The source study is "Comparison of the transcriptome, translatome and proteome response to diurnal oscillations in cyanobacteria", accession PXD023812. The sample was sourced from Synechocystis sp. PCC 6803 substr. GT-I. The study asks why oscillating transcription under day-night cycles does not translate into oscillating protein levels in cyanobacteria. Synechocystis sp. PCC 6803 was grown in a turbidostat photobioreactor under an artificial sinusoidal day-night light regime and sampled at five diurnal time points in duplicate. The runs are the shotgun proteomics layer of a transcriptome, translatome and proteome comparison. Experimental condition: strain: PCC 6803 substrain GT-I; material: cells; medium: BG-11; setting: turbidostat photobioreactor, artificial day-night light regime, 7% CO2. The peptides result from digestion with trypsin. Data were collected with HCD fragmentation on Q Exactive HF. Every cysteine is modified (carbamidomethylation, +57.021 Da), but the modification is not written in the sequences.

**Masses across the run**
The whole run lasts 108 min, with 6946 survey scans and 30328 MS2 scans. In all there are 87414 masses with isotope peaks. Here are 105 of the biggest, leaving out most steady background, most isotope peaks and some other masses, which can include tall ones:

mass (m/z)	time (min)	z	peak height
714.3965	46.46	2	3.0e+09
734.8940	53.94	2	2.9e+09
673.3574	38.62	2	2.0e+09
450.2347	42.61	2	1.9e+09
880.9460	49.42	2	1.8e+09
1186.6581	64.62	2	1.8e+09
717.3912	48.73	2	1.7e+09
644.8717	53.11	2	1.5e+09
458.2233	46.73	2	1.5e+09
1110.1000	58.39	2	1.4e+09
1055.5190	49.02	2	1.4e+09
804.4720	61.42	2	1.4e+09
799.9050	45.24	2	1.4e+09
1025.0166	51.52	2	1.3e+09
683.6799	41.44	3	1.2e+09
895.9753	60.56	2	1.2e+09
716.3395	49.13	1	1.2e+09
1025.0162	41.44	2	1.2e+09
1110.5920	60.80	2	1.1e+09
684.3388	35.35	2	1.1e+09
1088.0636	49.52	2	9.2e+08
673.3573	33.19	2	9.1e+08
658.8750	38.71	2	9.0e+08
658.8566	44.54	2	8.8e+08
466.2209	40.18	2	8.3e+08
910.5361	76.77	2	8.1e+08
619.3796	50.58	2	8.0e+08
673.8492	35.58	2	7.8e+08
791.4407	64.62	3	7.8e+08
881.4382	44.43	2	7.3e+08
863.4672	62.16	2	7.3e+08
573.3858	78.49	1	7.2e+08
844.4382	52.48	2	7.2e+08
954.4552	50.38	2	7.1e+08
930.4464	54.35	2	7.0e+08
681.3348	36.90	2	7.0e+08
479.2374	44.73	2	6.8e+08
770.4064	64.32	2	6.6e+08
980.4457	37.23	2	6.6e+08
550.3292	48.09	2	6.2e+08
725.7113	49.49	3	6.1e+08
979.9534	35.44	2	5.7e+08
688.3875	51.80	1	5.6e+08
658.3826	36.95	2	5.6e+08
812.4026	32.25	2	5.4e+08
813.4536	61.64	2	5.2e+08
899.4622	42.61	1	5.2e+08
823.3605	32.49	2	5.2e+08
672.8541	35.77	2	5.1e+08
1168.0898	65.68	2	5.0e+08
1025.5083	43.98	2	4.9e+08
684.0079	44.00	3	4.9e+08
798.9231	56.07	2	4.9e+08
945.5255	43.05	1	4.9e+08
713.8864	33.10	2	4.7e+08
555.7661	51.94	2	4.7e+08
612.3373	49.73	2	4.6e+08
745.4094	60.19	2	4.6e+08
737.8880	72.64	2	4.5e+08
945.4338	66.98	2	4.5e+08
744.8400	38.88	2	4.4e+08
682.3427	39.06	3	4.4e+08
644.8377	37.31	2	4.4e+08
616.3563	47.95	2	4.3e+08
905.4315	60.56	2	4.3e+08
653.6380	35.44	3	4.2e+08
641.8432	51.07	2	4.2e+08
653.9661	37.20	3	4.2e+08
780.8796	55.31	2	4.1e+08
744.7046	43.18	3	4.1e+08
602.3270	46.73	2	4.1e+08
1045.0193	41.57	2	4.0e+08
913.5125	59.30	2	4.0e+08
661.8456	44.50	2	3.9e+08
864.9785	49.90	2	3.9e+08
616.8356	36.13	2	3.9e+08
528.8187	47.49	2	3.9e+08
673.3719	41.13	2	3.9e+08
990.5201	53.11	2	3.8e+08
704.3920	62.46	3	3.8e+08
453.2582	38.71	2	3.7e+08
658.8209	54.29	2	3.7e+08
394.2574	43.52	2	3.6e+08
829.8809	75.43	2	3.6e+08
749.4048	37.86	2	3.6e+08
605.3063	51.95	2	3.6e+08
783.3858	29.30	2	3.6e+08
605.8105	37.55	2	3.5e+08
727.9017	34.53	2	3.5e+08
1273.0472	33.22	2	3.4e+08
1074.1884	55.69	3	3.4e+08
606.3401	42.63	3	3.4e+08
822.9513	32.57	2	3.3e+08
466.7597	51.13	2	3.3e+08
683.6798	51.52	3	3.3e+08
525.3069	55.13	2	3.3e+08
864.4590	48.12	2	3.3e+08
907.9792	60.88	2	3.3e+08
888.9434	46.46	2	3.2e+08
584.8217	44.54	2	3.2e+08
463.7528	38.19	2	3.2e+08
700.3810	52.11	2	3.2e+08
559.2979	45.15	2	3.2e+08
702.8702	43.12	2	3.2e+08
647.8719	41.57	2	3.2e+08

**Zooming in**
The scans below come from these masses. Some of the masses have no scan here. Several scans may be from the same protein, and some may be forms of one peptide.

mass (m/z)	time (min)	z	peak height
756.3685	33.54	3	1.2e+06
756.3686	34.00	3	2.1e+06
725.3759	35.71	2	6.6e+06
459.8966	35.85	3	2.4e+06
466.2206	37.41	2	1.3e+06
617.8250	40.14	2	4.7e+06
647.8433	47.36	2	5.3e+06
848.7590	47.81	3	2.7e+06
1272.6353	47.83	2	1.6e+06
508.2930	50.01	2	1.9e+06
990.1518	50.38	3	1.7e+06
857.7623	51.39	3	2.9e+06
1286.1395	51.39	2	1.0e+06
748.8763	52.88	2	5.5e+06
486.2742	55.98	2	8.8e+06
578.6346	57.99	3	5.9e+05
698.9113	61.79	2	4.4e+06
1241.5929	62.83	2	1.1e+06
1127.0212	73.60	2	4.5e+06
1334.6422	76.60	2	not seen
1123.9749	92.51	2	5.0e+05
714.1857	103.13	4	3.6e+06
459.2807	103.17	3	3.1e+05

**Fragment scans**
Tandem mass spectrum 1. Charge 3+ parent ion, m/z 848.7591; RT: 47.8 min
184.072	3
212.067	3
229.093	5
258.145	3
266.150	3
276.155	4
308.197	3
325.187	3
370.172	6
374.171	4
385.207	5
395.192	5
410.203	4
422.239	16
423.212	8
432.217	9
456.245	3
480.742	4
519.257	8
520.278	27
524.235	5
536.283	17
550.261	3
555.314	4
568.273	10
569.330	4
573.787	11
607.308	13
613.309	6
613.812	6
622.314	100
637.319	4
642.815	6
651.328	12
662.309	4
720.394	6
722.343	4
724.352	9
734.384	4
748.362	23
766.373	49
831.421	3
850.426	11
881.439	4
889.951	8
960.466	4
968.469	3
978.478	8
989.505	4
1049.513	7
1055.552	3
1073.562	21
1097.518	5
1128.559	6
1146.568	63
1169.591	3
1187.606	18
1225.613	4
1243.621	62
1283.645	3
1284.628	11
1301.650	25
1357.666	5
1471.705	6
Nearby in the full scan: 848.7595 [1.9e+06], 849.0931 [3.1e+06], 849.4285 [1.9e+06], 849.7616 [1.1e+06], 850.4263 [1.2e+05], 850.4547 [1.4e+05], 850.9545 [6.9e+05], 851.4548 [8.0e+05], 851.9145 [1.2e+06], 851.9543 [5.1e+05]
Fragment ions: 276.16: y2 +EK, 520.28: y4 +PF, 607.31: y5 +S, 720.39: y6 +L, 978.48: y8 +EE, 1049.51: y9 +A, 1146.57: y10 +P, 573.79: y10++, 1243.62: y11 +P, 622.31: y11++, 1357.67: y12 +N, 1471.71: y13 +N, 889.95: y16++ +PPI, 370.17: b4, 568.27: b6 +PT, 766.37: b8 +PT, 1073.56: b11 +PPI, 1187.61: b12 +N, 1301.65: b13 +N, 258.15: y2-H2O, 831.42: y7-H2O, 480.74: y8-H2O++, 1128.56: y10-H2O, 1225.61: y11-H2O, 613.31: y11-H2O++, 881.44: y16-NH3++, 550.26: b6-H2O, 748.36: b8-H2O, 1055.55: b11-H2O, 1169.59: b12-H2O, 1283.65: b13-H2O, 1284.63: b13-NH3, 229.09: NN internal, 266.15: PPA internal, 308.20: PPI internal, 325.19: PIN internal, 374.17: PFE internal, 395.19: PPAE internal, 422.24: PPIN internal, 524.24: PPAEE internal, 536.28: PPINN internal, 637.32: PPAEEL internal, 613.81: y11-H2O++ isotope
Assignment: SPQGPTPTPPINNPPAEELSPFEK
Assignment confidence: 90%
Alternative assignments: PSQGPTPTPPINNPPAEELSPFEK (confidence 5%)
These differ by one swap of neighbours.
From: Sll1384 protein (sll1384, P74157)

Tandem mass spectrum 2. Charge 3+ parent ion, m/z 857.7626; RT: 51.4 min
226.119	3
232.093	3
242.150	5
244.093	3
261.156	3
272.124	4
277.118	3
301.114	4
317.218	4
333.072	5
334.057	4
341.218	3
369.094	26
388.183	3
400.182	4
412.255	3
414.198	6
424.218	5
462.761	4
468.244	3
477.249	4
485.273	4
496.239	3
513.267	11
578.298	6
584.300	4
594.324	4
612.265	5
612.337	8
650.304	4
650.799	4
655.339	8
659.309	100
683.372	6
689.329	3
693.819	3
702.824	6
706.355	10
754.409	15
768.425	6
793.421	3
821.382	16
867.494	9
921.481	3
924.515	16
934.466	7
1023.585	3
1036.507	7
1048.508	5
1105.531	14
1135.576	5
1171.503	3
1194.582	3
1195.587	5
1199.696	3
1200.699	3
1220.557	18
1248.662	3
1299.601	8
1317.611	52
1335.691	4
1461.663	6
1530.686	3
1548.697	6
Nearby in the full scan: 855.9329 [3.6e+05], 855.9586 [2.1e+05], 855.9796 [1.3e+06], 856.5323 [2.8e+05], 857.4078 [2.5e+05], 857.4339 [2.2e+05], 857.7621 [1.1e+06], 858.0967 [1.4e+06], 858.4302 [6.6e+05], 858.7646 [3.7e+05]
Fragment ions: 317.22: y3 +GLK, 477.25: y4 +C, 578.30: y5 +T, 706.36: y6 +Q, 821.38: y7 +D, 934.47: y8 +L, 1048.51: y9 +N, 1105.53: y10 +G, 1220.56: y11 +N[Deamidated], 1317.61: y12 +P, 659.31: y12++, 702.82: y13++ +S, 1461.66: y14 +G, 1548.70: y15 +S, 272.12: b3 +VGD, 400.18: b4 +Q, 513.27: b5 +L, 612.34: b6 +V, 683.37: b7 +A, 754.41: b8 +A, 867.49: b9 +I, 924.52: b10 +G, 1023.59: b11 +V, 689.33: y6-NH3, 1299.60: y12-H2O, 650.30: y12-H2O++, 650.80: y12-NH3++, 693.82: y13-H2O++, 1530.69: y15-H2O, 496.24: b5-NH3, 594.32: b6-H2O, 485.27: a5, 232.09: SGS internal, 242.15: QL internal, 244.09: DQ internal, 301.11: GDQ internal, 341.22: QLV internal, 412.26: QLVA internal, 414.20: GDQL internal, 612.27: PN[Deamidated]GNLD internal
Assignment: VGDQLVAAIGVSGSPN[Deamidated]GNLDQTCGLK
Assignment confidence: 99%
From: Slr1406 protein (slr1406, P73592)

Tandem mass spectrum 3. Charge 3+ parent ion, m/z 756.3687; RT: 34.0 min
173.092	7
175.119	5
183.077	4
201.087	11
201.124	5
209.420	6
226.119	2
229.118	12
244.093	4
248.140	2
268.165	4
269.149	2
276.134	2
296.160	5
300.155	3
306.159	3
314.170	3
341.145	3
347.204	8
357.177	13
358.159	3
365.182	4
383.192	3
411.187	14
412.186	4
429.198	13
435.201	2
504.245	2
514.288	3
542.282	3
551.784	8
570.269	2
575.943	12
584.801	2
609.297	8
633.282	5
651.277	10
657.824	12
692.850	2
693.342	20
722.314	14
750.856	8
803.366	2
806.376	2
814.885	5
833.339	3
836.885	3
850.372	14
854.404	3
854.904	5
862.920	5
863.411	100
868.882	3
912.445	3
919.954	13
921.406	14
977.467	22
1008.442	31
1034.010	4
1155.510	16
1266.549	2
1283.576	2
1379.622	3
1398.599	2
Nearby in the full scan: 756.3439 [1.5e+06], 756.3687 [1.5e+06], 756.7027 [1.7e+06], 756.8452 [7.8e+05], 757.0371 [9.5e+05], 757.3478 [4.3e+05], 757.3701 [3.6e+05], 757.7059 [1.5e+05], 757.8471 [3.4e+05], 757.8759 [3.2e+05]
Fragment ions: 175.12: y1 +R, 347.20: y3 +TA, 551.78: y9++, 609.30: y10++ +N[Deamidated], 657.82: y11++ +P, 693.34: y12++ +A, 750.86: y13++ +D, 814.89: y14++ +Q, 863.41: y15++ +P, 919.95: y16++ +L, 977.47: y17++ +D, 1034.01: y18++ +I, 201.09: b2 +EA, 314.17: b3 +I, 429.20: b4 +D, 542.28: b5 +L, 806.38: y14-NH3++, 854.40: y15-H2O++, 854.90: y15-NH3++, 183.08: b2-H2O, 296.16: b3-H2O, 411.19: b4-H2O, 173.09: a2, 514.29: a5, 201.12: ID-CO internal, 226.12: PQ internal, 229.12: ID internal, 244.09: QD internal, 300.16: AID internal, 341.15: PQD internal, 357.18: QEV internal, 412.19: PQDA internal
Assignment: EAIDLPQDAPN[Deamidated]RQEVQDTAR
Assignment confidence: 95%
From: Photosystem II lipoprotein Psb27 (psb27, P74367)

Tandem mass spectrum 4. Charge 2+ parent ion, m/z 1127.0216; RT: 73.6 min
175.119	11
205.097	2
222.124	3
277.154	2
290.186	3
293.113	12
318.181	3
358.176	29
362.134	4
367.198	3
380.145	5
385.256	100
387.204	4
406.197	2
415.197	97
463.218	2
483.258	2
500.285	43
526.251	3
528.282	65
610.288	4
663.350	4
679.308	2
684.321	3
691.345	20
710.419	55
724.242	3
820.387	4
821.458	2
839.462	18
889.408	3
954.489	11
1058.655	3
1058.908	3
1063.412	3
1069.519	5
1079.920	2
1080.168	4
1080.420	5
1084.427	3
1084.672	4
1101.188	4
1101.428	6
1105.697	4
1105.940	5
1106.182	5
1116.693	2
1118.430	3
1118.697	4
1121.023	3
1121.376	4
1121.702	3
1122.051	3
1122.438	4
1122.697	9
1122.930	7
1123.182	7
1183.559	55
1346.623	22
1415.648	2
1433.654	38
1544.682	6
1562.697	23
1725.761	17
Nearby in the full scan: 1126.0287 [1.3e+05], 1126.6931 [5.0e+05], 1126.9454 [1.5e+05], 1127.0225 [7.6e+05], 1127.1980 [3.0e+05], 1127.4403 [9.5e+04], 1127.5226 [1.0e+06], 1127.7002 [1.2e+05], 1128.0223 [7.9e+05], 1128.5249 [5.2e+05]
Fragment ions: 175.12: y1 +R, 385.26: y3 +PL, 500.29: y4 +D, 710.42: y6 +PI, 839.46: y7 +E, 954.49: y8 +D, 1069.52: y9 +D, 1183.56: y11 +GG, 1346.62: y12 +Y, 1433.65: y13 +S, 1562.70: y14 +E, 1725.76: y15 +Y, 358.18: b3 +[Gln->pyro-Glu]-QVF, 415.20: b4 +G, 528.28: b5 +L, 691.35: b6 +Y, 820.39: b7 +E, 483.26: y4-NH3, 821.46: y7-H2O, 1415.65: y13-H2O, 1544.68: y14-H2O, 889.41: b8-H2O, 387.20: a4, 663.35: a6, 205.10: FG internal, 277.15: LY internal, 293.11: YE internal, 318.18: FGL internal, 362.13: YES-H2O internal, 380.15: YES internal, 406.20: LYE internal, 463.22: GLYE internal
Assignment: [Gln->pyro-Glu]-QVFGLYESYGGDDEPIDPLR
Assignment confidence: 99%
From: Diflavin flavoprotein A 1 (dfa1, Q55393)

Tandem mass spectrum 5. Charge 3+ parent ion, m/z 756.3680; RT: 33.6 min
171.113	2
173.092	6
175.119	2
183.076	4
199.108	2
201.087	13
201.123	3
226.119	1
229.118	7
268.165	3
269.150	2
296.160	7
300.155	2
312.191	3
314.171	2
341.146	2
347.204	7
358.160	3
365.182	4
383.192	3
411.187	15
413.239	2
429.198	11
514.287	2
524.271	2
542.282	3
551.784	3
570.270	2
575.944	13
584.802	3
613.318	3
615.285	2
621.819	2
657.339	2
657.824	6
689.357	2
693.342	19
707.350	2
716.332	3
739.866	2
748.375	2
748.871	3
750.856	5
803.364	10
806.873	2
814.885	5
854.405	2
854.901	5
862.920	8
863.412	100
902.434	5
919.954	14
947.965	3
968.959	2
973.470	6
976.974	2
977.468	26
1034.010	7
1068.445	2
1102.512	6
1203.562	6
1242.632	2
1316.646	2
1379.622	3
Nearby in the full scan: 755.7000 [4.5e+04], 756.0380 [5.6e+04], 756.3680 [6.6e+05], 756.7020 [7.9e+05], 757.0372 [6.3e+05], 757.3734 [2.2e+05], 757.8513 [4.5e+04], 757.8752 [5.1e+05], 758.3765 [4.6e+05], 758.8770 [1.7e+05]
The same precursor as scan 3 and at about the same time. The peaks in common include that scan's y11++, y12++, y13++, y14++, y15++, y16++, y17++ and y18++.
Fragment ions: 175.12: y1 +R, 347.20: y3 +TA, 689.36: y6 +VQD, 551.78: y9++ +RQE, 657.82: y11++ +PN[Deamidated], 693.34: y12++ +A, 750.86: y13++ +D, 814.89: y14++ +Q, 863.41: y15++ +P, 919.95: y16++ +L, 977.47: y17++ +D, 1034.01: y18++ +I, 201.09: b2 +EA, 314.17: b3 +I, 429.20: b4 +D, 542.28: b5 +L, 854.41: y15-H2O++, 854.90: y15-NH3++, 968.96: y17-NH3++, 183.08: b2-H2O, 296.16: b3-H2O, 411.19: b4-H2O, 524.27: b5-H2O, 173.09: a2, 514.29: a5, 201.12: ID-CO internal, 226.12: PQ internal, 229.12: ID internal, 300.16: AID internal, 341.15: PQD internal, 413.24: AIDL internal
Assignment: EAIDLPQDAPN[Deamidated]RQEVQDTAR
Assignment confidence: 95%
From: Photosystem II lipoprotein Psb27 (psb27, P74367)

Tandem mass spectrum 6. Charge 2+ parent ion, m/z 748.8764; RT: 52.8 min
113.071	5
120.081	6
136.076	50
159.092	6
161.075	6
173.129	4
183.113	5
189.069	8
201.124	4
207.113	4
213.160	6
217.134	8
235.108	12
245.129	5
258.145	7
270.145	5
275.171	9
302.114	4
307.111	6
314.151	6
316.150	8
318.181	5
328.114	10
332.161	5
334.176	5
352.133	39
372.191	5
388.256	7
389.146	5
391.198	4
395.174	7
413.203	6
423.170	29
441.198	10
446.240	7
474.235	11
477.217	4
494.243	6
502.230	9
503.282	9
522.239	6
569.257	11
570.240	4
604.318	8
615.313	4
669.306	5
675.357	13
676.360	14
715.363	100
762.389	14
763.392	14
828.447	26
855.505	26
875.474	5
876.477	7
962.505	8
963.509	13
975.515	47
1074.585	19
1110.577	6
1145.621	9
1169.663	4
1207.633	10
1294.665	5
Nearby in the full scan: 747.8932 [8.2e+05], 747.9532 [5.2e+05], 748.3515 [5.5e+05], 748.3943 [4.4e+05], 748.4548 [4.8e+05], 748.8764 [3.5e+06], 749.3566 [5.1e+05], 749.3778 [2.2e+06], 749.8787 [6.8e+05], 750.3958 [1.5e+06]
Fragment ions: 275.17: y2 +QK, 388.26: y3 +I, 503.28: y4 +D, 715.36: y6 +PD, 828.45: y7 +I, 975.52: y8 +F, 1074.59: y9 +V, 1145.62: y10 +A, 189.07: b2 +GM, 352.13: b3 +Y, 423.17: b4 +A, 522.24: b5 +V, 669.31: b6 +F, 258.15: y2-NH3, 161.08: a2, 395.17: a4, 494.24: a5, 207.11: YA-CO internal, 235.11: YA internal, 318.18: AVF internal, 328.11: PDD internal, 334.18: YAV internal, 441.20: IPDD internal, 569.26: PDDIQ internal, 120.08: imm(F), 136.08: imm(Y)
Assignment: GMYAVFIPDDIQK
Assignment confidence: 99%
From: Sll5034 protein (sll5034, Q6ZEU6)

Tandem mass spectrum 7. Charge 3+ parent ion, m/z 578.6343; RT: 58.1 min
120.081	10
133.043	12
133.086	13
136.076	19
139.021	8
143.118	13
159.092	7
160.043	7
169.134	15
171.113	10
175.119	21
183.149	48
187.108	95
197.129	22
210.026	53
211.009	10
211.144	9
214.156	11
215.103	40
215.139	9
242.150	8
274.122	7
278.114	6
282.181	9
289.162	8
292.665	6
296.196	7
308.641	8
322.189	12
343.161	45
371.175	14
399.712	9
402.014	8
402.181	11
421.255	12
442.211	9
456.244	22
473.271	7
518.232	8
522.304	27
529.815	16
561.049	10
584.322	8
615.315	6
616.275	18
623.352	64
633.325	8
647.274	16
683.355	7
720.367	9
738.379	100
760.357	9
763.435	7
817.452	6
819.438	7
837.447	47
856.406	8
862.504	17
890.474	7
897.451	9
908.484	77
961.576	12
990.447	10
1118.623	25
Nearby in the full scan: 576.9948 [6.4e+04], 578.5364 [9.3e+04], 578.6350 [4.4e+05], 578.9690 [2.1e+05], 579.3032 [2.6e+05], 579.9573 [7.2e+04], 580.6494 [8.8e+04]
Fragment ions: 175.12: y1 +R, 322.19: y2 +F, 421.26: y3 +V, 522.30: y4 +T, 623.35: y5 +T, 738.38: y6 +D, 837.45: y7 +V, 908.48: y8 +A, 1118.62: y10 +PI, 215.10: b2 +DV, 343.16: b3 +Q, 456.24: b4 +I, 616.28: b5 +C, 897.45: b8 +PIA, 720.37: y6-H2O, 819.44: y7-H2O, 890.47: y8-H2O, 187.11: a2, 143.12: AV-CO internal, 171.11: AV internal, 183.15: PI-CO internal, 211.14: PI internal, 214.16: QI-CO internal, 242.15: QI internal, 274.12: IC internal, 282.18: PIA internal, 371.18: ICP internal, 402.18: QIC internal, 442.21: CPIA internal, 120.08: imm(F), 133.04: imm(C(cam))
Assignment: DVQICPIAVDTTVFR
Assignment confidence: 99%
From: Putative diflavin flavoprotein A 3 (dfa3, P74373)

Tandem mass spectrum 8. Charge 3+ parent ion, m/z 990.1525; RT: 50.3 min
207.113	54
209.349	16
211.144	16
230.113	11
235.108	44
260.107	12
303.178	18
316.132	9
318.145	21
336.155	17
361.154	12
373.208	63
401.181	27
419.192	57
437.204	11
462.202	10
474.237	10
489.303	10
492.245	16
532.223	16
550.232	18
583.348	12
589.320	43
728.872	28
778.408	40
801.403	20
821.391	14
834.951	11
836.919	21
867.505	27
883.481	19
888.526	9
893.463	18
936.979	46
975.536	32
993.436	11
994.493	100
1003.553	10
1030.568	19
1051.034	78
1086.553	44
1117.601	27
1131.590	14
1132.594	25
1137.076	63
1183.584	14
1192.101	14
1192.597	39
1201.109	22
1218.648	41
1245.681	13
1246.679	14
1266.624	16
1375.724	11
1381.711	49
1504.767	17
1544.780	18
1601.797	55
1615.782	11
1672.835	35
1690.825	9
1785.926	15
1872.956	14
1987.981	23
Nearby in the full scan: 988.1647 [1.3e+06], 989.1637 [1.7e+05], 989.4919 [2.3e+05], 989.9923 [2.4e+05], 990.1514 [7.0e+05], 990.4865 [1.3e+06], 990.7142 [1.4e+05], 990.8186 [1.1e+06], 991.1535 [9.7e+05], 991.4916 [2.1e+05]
Fragment ions: 373.21: y3 +PEK, 583.35: y5 +PI, 867.51: y8 +GAR, 1030.57: y9 +Y, 1117.60: y10 +S, 1218.65: y11 +T, 1381.71: y12 +Y, 1544.78: y13 +Y, 1601.80: y14 +G, 801.40: y14++, 1672.84: y15 +A, 836.92: y15++, 1785.93: y16 +L, 893.46: y16++, 1872.96: y17 +S, 936.98: y17++, 1987.98: y18 +N[Deamidated], 994.49: y18++, 1051.03: y19++ +L, 1086.55: y20++ +A, 1137.08: y21++ +T, 1201.11: y22++ +Q, 1266.62: y23++ +M, 235.11: b2 +SF, 336.16: b3 +T, 437.20: b4 +T, 1192.10: y22-H2O++, 1192.60: y22-NH3++, 318.15: b3-H2O, 419.19: b4-H2O, 550.23: b5-H2O, 207.11: a2, 211.14: PI internal, 230.11: QT internal, 260.11: MQ internal, 361.15: TMQ internal, 462.20: TTMQ internal
Assignment: SFTTMQTALN[Deamidated]SLAGYYTSYGARPIPEK
Assignment confidence: 99%
From: Photosystem II lipoprotein Psb27 (psb27, P74367)

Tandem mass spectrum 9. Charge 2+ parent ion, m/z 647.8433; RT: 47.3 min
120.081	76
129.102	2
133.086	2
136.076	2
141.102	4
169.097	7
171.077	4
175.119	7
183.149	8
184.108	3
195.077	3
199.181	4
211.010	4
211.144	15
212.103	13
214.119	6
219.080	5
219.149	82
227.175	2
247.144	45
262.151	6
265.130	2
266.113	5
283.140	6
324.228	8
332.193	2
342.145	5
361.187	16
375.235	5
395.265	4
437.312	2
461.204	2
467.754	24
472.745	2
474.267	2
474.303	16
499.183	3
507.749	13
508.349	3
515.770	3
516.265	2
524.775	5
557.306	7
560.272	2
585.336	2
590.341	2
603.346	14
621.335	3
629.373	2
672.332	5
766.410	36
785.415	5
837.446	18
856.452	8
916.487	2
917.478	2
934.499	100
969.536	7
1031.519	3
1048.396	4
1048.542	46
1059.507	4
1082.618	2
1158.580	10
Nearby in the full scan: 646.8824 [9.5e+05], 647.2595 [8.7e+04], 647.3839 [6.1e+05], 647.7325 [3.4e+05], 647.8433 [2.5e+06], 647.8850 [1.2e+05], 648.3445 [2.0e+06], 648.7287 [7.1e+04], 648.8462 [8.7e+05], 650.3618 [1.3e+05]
Fragment ions: 175.12: y1 +R, 262.15: y2 +S, 375.24: y3 +L, 474.30: y4 +V, 603.35: y5 +E, 766.41: y6 +Y, 837.45: y7 +A, 934.50: y8 +P, 467.75: y8++, 1048.54: y9 +N, 524.78: y9++, 247.14: b2 +FV, 361.19: b3 +N, 585.34: y5-H2O, 916.49: y8-H2O, 917.48: y8-NH3, 1031.52: y9-NH3, 515.77: y9-H2O++, 516.27: y9-NH3++, 219.15: a2, 141.10: PA-CO internal, 169.10: PA internal, 184.11: NP-CO internal, 212.10: NP internal, 214.12: VN internal, 283.14: NPA internal, 461.20: PAYE internal, 560.27: PAYEV internal, 120.08: imm(F), 136.08: imm(Y)
Assignment: FVNPAYEVLSR
Assignment confidence: 99%
From: Sll1384 protein (sll1384, P74157)
Apparently also in the isolation window: LPIIAIDGPAGAGK (2+, m/z 646.88): 211.14: b2, 324.23: b3, 332.19: y4, 437.31: b4, 508.35: b5, 557.31: y7, 672.33: y8, 785.42: y9, 856.45: y10, 969.54: y11, 1082.62: y12

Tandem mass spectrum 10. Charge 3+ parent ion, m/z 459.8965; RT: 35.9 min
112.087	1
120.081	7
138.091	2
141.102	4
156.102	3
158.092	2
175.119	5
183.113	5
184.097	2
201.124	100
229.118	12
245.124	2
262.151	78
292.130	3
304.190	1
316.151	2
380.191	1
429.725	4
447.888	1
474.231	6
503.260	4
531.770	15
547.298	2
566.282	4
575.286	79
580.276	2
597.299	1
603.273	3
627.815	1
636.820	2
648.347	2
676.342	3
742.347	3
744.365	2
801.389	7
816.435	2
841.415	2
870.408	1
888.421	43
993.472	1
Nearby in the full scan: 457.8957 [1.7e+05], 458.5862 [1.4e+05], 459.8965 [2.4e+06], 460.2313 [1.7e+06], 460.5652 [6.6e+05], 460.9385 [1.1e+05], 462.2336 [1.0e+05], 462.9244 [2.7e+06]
Fragment ions: 175.12: y1 +R, 262.15: y2 +S, 474.23: y4 +PD, 603.27: y5 +E, 380.19: y6++ +R, 429.73: y7++ +V, 503.26: y8++ +F, 531.77: y9++ +G, 575.29: y10++ +S, 229.12: b2 +DL, 316.15: b3 +S, 158.09: y1-NH3, 245.12: y2-NH3, 742.35: y6-NH3, 841.42: y7-NH3, 566.28: y10-H2O++, 201.12: a2, 292.13: SGF internal, 112.09: imm(R-NH3), 120.08: imm(F)
Assignment: DLSGFVREPDSR
Assignment confidence: 99%
From: Slr0990 protein (slr0990, P74515)

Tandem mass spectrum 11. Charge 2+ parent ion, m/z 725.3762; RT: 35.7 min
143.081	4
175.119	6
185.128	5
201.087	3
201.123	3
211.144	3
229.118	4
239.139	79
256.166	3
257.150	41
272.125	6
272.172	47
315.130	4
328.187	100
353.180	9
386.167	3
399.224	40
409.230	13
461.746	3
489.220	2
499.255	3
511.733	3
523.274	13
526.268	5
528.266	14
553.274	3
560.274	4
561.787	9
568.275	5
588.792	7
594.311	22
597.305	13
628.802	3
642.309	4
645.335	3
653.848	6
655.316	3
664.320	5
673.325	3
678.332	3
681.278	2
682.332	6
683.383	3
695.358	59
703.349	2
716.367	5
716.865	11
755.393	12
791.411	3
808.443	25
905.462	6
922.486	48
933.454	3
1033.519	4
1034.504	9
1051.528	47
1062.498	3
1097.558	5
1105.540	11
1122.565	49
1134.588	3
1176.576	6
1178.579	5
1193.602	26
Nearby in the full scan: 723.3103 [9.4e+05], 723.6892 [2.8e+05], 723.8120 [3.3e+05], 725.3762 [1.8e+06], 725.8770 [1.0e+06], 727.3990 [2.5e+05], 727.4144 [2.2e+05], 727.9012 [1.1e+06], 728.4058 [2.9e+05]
Fragment ions: 175.12: y1 +R, 272.17: y2 +P, 409.23: y3 +H, 523.27: y4 +N, 594.31: y5 +A, 695.36: y6 +T, 808.44: y7 +L, 922.49: y8 +N, 461.75: y8++, 1051.53: y9 +E, 526.27: y9++, 1122.57: y10 +A, 561.79: y10++, 1193.60: y11 +A, 597.31: y11++, 653.85: y12++ +I, 257.15: b2 +[Acetyl]-TI, 328.19: b3 +A, 399.22: b4 +A, 528.27: b5 +E, 642.31: b6 +N, 755.39: b7 +L, 1178.58: b11, 678.33: y6-NH3, 791.41: y7-NH3, 905.46: y8-NH3, 1033.52: y9-H2O, 1034.50: y9-NH3, 1105.54: y10-NH3, 553.27: y10-NH3++, 1176.58: y11-NH3, 588.79: y11-NH3++, 645.34: y12-NH3++, 239.14: b2-H2O, 716.37: p-H2O++, 716.87: p-NH3++, 143.08: AA internal, 185.13: IA internal, 201.09: AE internal, 256.17: IAA internal, 272.13: AAE internal, 315.13: AEN internal, 386.17: AAEN internal
Assignment: [Acetyl]-TIAAENLTANHPR
Assignment confidence: 99%
From: Cytochrome c oxidase subunit 1 (ctaD, Q06473)

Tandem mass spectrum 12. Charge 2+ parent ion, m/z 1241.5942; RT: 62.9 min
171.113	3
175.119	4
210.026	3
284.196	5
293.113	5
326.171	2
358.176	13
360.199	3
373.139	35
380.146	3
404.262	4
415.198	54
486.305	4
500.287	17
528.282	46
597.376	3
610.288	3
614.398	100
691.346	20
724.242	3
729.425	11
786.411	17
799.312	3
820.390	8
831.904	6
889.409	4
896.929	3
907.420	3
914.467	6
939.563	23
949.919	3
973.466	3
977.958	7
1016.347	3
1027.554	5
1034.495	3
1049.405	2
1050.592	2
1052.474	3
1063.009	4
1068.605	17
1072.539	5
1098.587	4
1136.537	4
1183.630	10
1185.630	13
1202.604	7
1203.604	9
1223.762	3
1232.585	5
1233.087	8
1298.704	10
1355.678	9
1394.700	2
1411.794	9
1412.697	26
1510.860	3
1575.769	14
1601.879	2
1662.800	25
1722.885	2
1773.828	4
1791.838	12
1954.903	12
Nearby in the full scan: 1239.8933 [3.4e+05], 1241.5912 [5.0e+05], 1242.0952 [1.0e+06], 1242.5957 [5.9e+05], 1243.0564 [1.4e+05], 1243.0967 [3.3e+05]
Against scan 4, this peptide measures about 229.15 Da heavier. The peaks in common include scan 4's b3, b4, b5, b6 and b7. Shifted by that mass: that scan's y1 to 404.26 (y3 here), y3 to 614.40 (y5 here), y4 to 729.43 (y6 here), y6 to 939.56 (y8 here), y7 to 1068.61 (y9 here).
Fragment ions: 404.26: y3 +RTK, 614.40: y5 +PL, 729.43: y6 +D, 939.56: y8 +PI, 1068.61: y9 +E, 1183.63: y10 +D, 1355.68: y12 +GD, 1412.70: y13 +G, 1575.77: y14 +Y, 1662.80: y15 +S, 831.90: y15++, 1791.84: y16 +E, 1954.90: y17 +Y, 977.96: y17++, 1034.50: y18++ +L, 1063.01: y19++ +G, 1136.54: y20++ +F, 358.18: b3 +[Gln->pyro-Glu]-QVF, 415.20: b4 +G, 528.28: b5 +L, 691.35: b6 +Y, 820.39: b7 +E, 907.42: b8 +S, 597.38: y5-NH3, 1050.59: y9-H2O, 1394.70: y13-H2O, 1773.83: y16-H2O, 889.41: b8-H2O, 1052.47: b9-H2O, 500.29: a5, 1232.59: p-H2O++, 1233.09: p-NH3++, 171.11: GL internal, 293.11: YE internal, 326.17: PID internal, 380.15: YES internal
Assignment: [Gln->pyro-Glu]-QVFGLYESYGGDDEPIDPLRTK
Assignment confidence: 99%
From: Diflavin flavoprotein A 1 (dfa1, Q55393)

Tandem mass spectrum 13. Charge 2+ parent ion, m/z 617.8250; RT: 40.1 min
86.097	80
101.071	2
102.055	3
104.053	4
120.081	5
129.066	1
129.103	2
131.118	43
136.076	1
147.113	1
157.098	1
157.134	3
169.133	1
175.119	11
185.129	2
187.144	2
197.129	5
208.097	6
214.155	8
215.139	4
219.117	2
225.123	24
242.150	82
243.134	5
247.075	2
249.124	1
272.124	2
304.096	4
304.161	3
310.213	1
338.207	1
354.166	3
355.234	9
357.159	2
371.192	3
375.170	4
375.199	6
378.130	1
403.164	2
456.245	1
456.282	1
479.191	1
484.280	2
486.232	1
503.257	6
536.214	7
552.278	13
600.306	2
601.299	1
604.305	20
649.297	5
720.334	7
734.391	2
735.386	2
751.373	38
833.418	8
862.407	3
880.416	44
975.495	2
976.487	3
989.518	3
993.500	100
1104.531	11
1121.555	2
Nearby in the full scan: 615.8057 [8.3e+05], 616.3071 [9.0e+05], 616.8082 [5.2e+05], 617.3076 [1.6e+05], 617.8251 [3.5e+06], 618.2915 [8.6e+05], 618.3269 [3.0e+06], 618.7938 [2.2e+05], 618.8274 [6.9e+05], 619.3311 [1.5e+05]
Fragment ions: 175.12: y1 +R, 304.16: y2 +E, 375.20: y3 +A, 503.26: y4 +Q, 604.31: y5 +T, 751.37: y6 +F, 880.42: y7 +E, 993.50: y8 +L, 1121.56: y9 +Q, 242.15: b2 +LQ, 355.23: b3 +L, 484.28: b4 +E, 486.23: y4-NH3, 862.41: y7-H2O, 975.50: y8-H2O, 1104.53: y9-NH3, 552.28: y9-H2O++, 225.12: b2-NH3, 338.21: b3-NH3, 214.16: a2, 456.28: a4, 215.14: LE-CO internal, 243.13: LE internal, 249.12: FT internal, 371.19: QLE internal, 86.10: imm(L/I), 101.07: imm(Q), 102.06: imm(E), 120.08: imm(F)
Assignment: LQLEFTQAER
Assignment confidence: 99%
From: Photosystem II lipoprotein Psb27 (psb27, P74367)
Apparently also in the isolation window: MDGVLAIGGCDK (2+, m/z 618.29): 147.11: y1, 247.08: b2, 304.10: b3, 403.16: b4, 479.19: y4, 536.21: y5, 649.30: y6, 720.33: y7, 833.42: y8

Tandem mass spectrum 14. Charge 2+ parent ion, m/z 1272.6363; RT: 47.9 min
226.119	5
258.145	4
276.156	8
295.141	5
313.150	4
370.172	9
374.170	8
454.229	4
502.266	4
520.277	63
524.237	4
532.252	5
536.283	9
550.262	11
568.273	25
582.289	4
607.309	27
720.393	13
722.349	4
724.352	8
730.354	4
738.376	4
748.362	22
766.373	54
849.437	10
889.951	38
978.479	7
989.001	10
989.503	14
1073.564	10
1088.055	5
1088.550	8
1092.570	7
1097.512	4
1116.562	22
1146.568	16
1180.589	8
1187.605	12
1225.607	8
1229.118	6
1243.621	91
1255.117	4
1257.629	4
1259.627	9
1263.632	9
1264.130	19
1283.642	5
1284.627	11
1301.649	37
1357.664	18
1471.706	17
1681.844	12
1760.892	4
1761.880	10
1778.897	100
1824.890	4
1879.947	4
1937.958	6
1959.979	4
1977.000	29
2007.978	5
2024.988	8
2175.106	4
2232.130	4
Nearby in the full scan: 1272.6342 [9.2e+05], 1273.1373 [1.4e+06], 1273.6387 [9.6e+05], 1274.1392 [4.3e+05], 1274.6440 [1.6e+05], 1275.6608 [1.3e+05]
The same neutral mass as scan 1, in a different charge state and at about the same time. Recurring here: scan 1's y5, y6, y8, y10, y11, y12, y13 and y16++.
Fragment ions: 276.16: y2 +EK, 520.28: y4 +PF, 607.31: y5 +S, 720.39: y6 +L, 849.44: y7 +E, 978.48: y8 +E, 1146.57: y10 +PA, 1243.62: y11 +P, 1357.66: y12 +N, 1471.71: y13 +N, 1681.84: y15 +PI, 1778.90: y16 +P, 889.95: y16++, 1879.95: y17 +T, 1977.00: y18 +P, 989.00: y18++, 2175.11: y20 +PT, 1088.06: y20++, 2232.13: y21 +G, 1116.56: y21++, 1180.59: y22++ +Q, 1229.12: y23++ +P, 313.15: b3 +SPQ, 370.17: b4 +G, 568.27: b6 +PT, 766.37: b8 +PT, 1073.56: b11 +PPI, 1187.61: b12 +N, 1301.65: b13 +N, 1824.89: b18, 1937.96: b19 +L, 2024.99: b20 +S, 258.15: y2-H2O, 502.27: y4-H2O, 1225.61: y11-H2O, 1760.89: y16-H2O, 1761.88: y16-NH3, 1959.98: y18-NH3, 295.14: b3-H2O, 550.26: b6-H2O, 748.36: b8-H2O, 1283.64: b13-H2O, 1284.63: b13-NH3, 2007.98: b20-NH3, 738.38: a8, 1263.63: p-H2O++, 1264.13: p-NH3++, 226.12: PQ internal, 374.17: PFE internal, 524.24: PPAEE internal, 536.28: PPINN internal, 989.50: y18++ isotope, 1088.55: y20++ isotope
Assignment: SPQGPTPTPPINNPPAEELSPFEK
Assignment confidence: 99%
From: Sll1384 protein (sll1384, P74157)

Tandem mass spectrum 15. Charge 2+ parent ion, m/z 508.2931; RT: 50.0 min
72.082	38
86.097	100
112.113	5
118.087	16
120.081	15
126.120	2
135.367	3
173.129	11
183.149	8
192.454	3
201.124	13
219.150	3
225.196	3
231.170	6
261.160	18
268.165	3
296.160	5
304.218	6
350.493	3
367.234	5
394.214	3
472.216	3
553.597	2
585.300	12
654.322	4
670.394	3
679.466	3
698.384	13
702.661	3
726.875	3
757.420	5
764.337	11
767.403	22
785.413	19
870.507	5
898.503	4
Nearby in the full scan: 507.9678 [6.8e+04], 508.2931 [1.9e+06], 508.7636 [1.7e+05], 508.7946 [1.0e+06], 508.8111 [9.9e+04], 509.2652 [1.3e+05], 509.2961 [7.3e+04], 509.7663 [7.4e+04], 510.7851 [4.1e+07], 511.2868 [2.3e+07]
Fragment ions: 118.09: y1 +V, 231.17: y2 +L, 472.22: b4, 585.30: b5 +I, 698.38: b6 +L, 785.41: b7 +S, 898.50: b8 +L, 767.40: b7-H2O, 757.42: a7, 870.51: a8, 173.13: LS-CO internal, 201.12: LS internal, 72.08: imm(V), 86.10: imm(L/I)
Assignment: ARDEILSLV
Assignment confidence: 99%
From: Slr0990 protein (slr0990, P74515)

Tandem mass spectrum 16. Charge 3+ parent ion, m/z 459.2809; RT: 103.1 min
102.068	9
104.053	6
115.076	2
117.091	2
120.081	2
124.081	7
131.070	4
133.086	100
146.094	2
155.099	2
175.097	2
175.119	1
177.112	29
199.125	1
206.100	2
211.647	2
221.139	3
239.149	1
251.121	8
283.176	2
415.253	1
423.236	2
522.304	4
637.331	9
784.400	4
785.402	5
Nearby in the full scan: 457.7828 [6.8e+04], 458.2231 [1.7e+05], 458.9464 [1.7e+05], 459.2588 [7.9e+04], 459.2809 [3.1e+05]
Fragment ions: no assignments
Assignment: unassigned

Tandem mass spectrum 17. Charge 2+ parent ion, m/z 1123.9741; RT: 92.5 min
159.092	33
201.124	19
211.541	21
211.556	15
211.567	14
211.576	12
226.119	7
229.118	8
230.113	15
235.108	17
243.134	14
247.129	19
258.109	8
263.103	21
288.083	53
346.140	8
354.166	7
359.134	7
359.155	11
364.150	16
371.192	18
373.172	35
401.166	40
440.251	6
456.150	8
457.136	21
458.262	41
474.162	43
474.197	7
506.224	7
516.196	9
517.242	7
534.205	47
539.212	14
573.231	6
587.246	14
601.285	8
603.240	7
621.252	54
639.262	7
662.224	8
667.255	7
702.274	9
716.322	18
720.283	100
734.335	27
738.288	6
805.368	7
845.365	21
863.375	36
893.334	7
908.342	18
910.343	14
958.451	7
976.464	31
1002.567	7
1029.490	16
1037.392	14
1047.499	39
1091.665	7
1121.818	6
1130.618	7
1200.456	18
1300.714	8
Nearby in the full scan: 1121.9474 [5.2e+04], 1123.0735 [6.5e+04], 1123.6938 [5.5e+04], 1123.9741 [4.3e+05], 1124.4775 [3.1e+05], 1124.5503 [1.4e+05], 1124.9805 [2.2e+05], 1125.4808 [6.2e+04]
Fragment ions: 247.13: y2 +LD, 534.21: y5 +N[Deamidated]GD, 720.28: y6 +W, 908.34: y8 +GM, 1037.39: y9 +E, 1200.46: y10 +Y, 263.10: b2 +DF, 364.15: b3 +T, 621.25: b5 +QE, 734.34: b6 +L, 863.38: b7 +E, 976.46: b8 +L, 1047.50: b9 +A, 229.12: y2-H2O, 401.17: y4-H2O, 516.20: y5-H2O, 702.27: y6-H2O, 346.14: b3-H2O, 474.20: b4-H2O, 603.24: b5-H2O, 716.32: b6-H2O, 845.37: b7-H2O, 958.45: b8-H2O, 1029.49: b9-H2O, 235.11: a2, 230.11: TQ internal, 243.13: EL internal, 258.11: QE internal, 288.08: N[Deamidated]GD internal, 359.13: WN[Deamidated]G internal, 359.16: TQE internal, 371.19: QEL internal, 474.16: WN[Deamidated]GD internal, 506.22: FTQE internal, 159.09: imm(W)
Assignment: DFTQELELAYEGMWN[Deamidated]GDLD
Assignment confidence: 99%
From: Slr1816 protein (slr1816, P73701)

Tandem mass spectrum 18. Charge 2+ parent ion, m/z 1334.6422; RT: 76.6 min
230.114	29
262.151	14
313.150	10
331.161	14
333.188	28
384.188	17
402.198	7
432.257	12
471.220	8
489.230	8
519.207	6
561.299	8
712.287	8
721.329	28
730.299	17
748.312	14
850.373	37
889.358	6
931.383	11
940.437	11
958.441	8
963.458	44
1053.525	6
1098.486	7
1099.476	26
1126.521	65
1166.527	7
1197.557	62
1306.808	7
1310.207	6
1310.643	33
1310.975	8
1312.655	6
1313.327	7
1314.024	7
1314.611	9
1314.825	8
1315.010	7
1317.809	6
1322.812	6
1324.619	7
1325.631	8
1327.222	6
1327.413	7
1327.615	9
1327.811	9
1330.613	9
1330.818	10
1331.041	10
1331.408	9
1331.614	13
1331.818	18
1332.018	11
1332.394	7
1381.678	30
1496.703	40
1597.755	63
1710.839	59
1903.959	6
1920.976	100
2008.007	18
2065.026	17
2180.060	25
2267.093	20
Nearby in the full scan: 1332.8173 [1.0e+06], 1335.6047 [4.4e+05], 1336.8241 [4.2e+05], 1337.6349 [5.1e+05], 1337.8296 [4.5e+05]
Fragment ions: 262.15: y2 +SR, 333.19: y3 +A, 432.26: y4 +V, 561.30: y5 +E, 721.33: y6 +C, 850.37: y7 +E, 963.46: y8 +L, 1126.52: y9 +Y, 1197.56: y10 +A, 1310.64: y11 +L, 1381.68: y12 +A, 1496.70: y13 +D, 1597.76: y14 +T, 1710.84: y15 +L, 1920.98: y17 +PI, 2008.01: y18 +S, 2065.03: y19 +G, 2180.06: y20 +N[Deamidated], 2267.09: y21 +S, 230.11: b2 +TQ, 331.16: b3 +T, 402.20: b4 +A, 489.23: b5 +S, 748.31: b8 +N[Deamidated]GS, 958.44: b10 +PI, 1903.96: y17-NH3, 313.15: b3-H2O, 384.19: b4-H2O, 471.22: b5-H2O, 730.30: b8-H2O, 940.44: b10-H2O, 1053.53: b11-H2O, 1325.63: p-H2O++
Assignment: TQTASN[Deamidated]GSPILTDALAYLECEVASR
Assignment confidence: 99%
From: Diflavin flavoprotein A 1 (dfa1, Q55393)

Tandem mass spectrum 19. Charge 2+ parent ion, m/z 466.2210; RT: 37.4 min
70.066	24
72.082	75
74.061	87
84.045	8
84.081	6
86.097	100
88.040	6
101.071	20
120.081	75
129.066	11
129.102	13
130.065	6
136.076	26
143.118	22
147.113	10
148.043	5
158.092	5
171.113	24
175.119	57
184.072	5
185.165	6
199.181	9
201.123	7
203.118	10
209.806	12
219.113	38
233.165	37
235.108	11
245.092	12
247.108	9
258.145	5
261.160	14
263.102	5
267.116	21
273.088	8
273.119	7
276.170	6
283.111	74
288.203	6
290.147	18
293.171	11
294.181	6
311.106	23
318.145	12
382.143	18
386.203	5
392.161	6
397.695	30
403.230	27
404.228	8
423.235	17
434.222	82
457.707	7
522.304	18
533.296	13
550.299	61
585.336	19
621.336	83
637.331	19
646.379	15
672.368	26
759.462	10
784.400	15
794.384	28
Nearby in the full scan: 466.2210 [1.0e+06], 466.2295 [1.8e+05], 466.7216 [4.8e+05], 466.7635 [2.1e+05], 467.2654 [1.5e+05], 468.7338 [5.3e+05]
Fragment ions: 175.12: y1 +R, 290.15: y2 +D, 403.23: y3 +L, 550.30: y4 +F, 621.34: y5 +A, 784.40: y6 +Y, 311.11: b2 +M[Oxidation]Y, 382.14: b3 +A, 158.09: y1-NH3, 273.12: y2-NH3, 386.20: y3-NH3, 247.11: b2-CH4SO, 318.15: b3-CH4SO, 283.11: a2, 434.22: p-CH4SO++, 457.71: p-NH3++, 219.11: AF internal, 233.17: FL-CO internal, 235.11: YA internal, 261.16: FL internal, 86.10: imm(L/I), 88.04: imm(D), 120.08: imm(F), 136.08: imm(Y)
Assignment: M[Oxidation]YAFLDR
Assignment confidence: 99%
From: Large ribosomal subunit protein uL5 (rplE, P73308)

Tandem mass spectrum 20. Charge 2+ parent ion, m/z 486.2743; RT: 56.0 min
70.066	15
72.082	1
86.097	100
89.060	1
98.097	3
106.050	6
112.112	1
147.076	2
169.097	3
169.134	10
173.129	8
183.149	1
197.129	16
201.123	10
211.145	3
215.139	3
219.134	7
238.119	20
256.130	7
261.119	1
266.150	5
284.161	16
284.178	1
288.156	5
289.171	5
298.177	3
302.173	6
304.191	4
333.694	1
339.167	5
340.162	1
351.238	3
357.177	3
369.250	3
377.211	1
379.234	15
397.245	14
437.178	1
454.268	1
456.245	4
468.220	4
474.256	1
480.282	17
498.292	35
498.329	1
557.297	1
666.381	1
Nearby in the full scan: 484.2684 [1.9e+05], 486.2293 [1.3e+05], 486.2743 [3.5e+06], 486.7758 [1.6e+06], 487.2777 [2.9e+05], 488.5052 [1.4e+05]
Fragment ions: no assignments
Assignment: not identified

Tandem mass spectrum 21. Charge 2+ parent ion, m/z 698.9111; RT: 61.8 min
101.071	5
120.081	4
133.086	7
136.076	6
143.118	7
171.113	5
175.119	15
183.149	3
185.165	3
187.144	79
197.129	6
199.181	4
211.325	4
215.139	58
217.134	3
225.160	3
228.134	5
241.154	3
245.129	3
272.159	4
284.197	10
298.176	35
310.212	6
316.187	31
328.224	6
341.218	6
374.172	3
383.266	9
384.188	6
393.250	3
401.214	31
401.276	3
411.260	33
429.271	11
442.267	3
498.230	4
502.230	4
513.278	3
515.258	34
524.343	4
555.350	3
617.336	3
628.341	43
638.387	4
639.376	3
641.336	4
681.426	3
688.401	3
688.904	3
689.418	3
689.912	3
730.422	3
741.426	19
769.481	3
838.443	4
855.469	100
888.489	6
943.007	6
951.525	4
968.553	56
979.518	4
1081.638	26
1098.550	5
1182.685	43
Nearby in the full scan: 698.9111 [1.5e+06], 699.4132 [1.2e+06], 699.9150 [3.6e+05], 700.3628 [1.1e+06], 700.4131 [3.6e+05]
Fragment ions: 175.12: y1 +R, 401.21: y3 +PE, 515.26: y4 +N, 628.34: y5 +L, 741.43: y6 +L, 855.47: y7 +N, 968.55: y8 +I, 1081.64: y9 +L, 1182.69: y10 +T, 215.14: b2 +TL, 316.19: b3 +T, 429.27: b4 +L, 769.48: b7 +INL, 384.19: y3-NH3, 498.23: y4-NH3, 838.44: y7-NH3, 951.53: y8-NH3, 197.13: b2-H2O, 298.18: b3-H2O, 411.26: b4-H2O, 524.34: b5-H2O, 638.39: b6-H2O, 639.38: b6-NH3, 187.14: a2, 401.28: a4, 689.91: p-H2O++, 228.13: IN internal, 310.21: LTL-H2O internal, 328.22: LTL internal, 341.22: LIN internal, 442.27: TLIN internal
Assignment: TLTLINLLNPER
Assignment confidence: 99%
From: Sll0456 protein (sll0456, Q55184)

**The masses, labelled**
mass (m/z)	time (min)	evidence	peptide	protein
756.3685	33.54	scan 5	EAIDLPQDAPN[Deamidated]RQEVQDTAR	psb27
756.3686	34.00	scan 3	EAIDLPQDAPN[Deamidated]RQEVQDTAR	psb27
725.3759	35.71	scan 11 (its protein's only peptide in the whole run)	[Acetyl]-TIAAENLTANHPR	ctaD (rests on one peptide)
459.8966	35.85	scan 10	DLSGFVREPDSR	Slr0990 protein (P74515)
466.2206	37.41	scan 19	M[Oxidation]YAFLDR	rplE
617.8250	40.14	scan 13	LQLEFTQAER	psb27
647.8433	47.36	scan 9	FVNPAYEVLSR	Sll1384 protein (P74157)
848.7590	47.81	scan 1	SPQGPTPTPPINNPPAEELSPFEK	Sll1384 protein (P74157)
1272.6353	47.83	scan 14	SPQGPTPTPPINNPPAEELSPFEK	Sll1384 protein (P74157)
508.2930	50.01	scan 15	ARDEILSLV	Slr0990 protein (P74515)
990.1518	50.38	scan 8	SFTTMQTALN[Deamidated]SLAGYYTSYGARPIPEK	psb27
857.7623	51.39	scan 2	VGDQLVAAIGVSGSPN[Deamidated]GNLDQTCGLK	Slr1406 protein (P73592)
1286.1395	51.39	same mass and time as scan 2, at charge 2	VGDQLVAAIGVSGSPN[Deamidated]GNLDQTCGLK	Slr1406 protein (P73592)
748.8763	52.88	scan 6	GMYAVFIPDDIQK	Sll5034 protein (Q6ZEU6)
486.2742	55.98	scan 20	unlabelled	-
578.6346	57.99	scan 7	DVQICPIAVDTTVFR	dfa3
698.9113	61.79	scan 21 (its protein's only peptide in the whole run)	TLTLINLLNPER	Sll0456 protein (Q55184) (rests on one peptide)
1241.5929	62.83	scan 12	[Gln->pyro-Glu]-QVFGLYESYGGDDEPIDPLRTK	dfa1
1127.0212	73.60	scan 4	[Gln->pyro-Glu]-QVFGLYESYGGDDEPIDPLR	dfa1
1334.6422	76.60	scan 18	TQTASN[Deamidated]GSPILTDALAYLECEVASR	dfa1
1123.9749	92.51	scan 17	DFTQELELAYEGMWN[Deamidated]GDLD	Slr1816 protein (P73701)
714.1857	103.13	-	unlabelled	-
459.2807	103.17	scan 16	unlabelled	-

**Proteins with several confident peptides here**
- Scans 1, 9 and 14: 2 peptides of Sll1384 protein (sll1384, P74157). These scans cover residues 67-77 and 186-209 of its 314 residues.
- Scans 3, 5, 8 and 13: 3 peptides of Photosystem II lipoprotein Psb27 (psb27, P74367). These scans cover residues 48-67, 88-114 and 119-128 of its 134 residues.
- Scans 4, 12 and 18: 3 peptides of Diflavin flavoprotein A 1 (dfa1, Q55393). These scans cover residues 345-366 and 513-537 of its 573 residues.
- Scans 10 and 15: 2 peptides of Slr0990 protein (slr0990, P74515). These scans cover residues 30-41 and 381-389 of its 389 residues.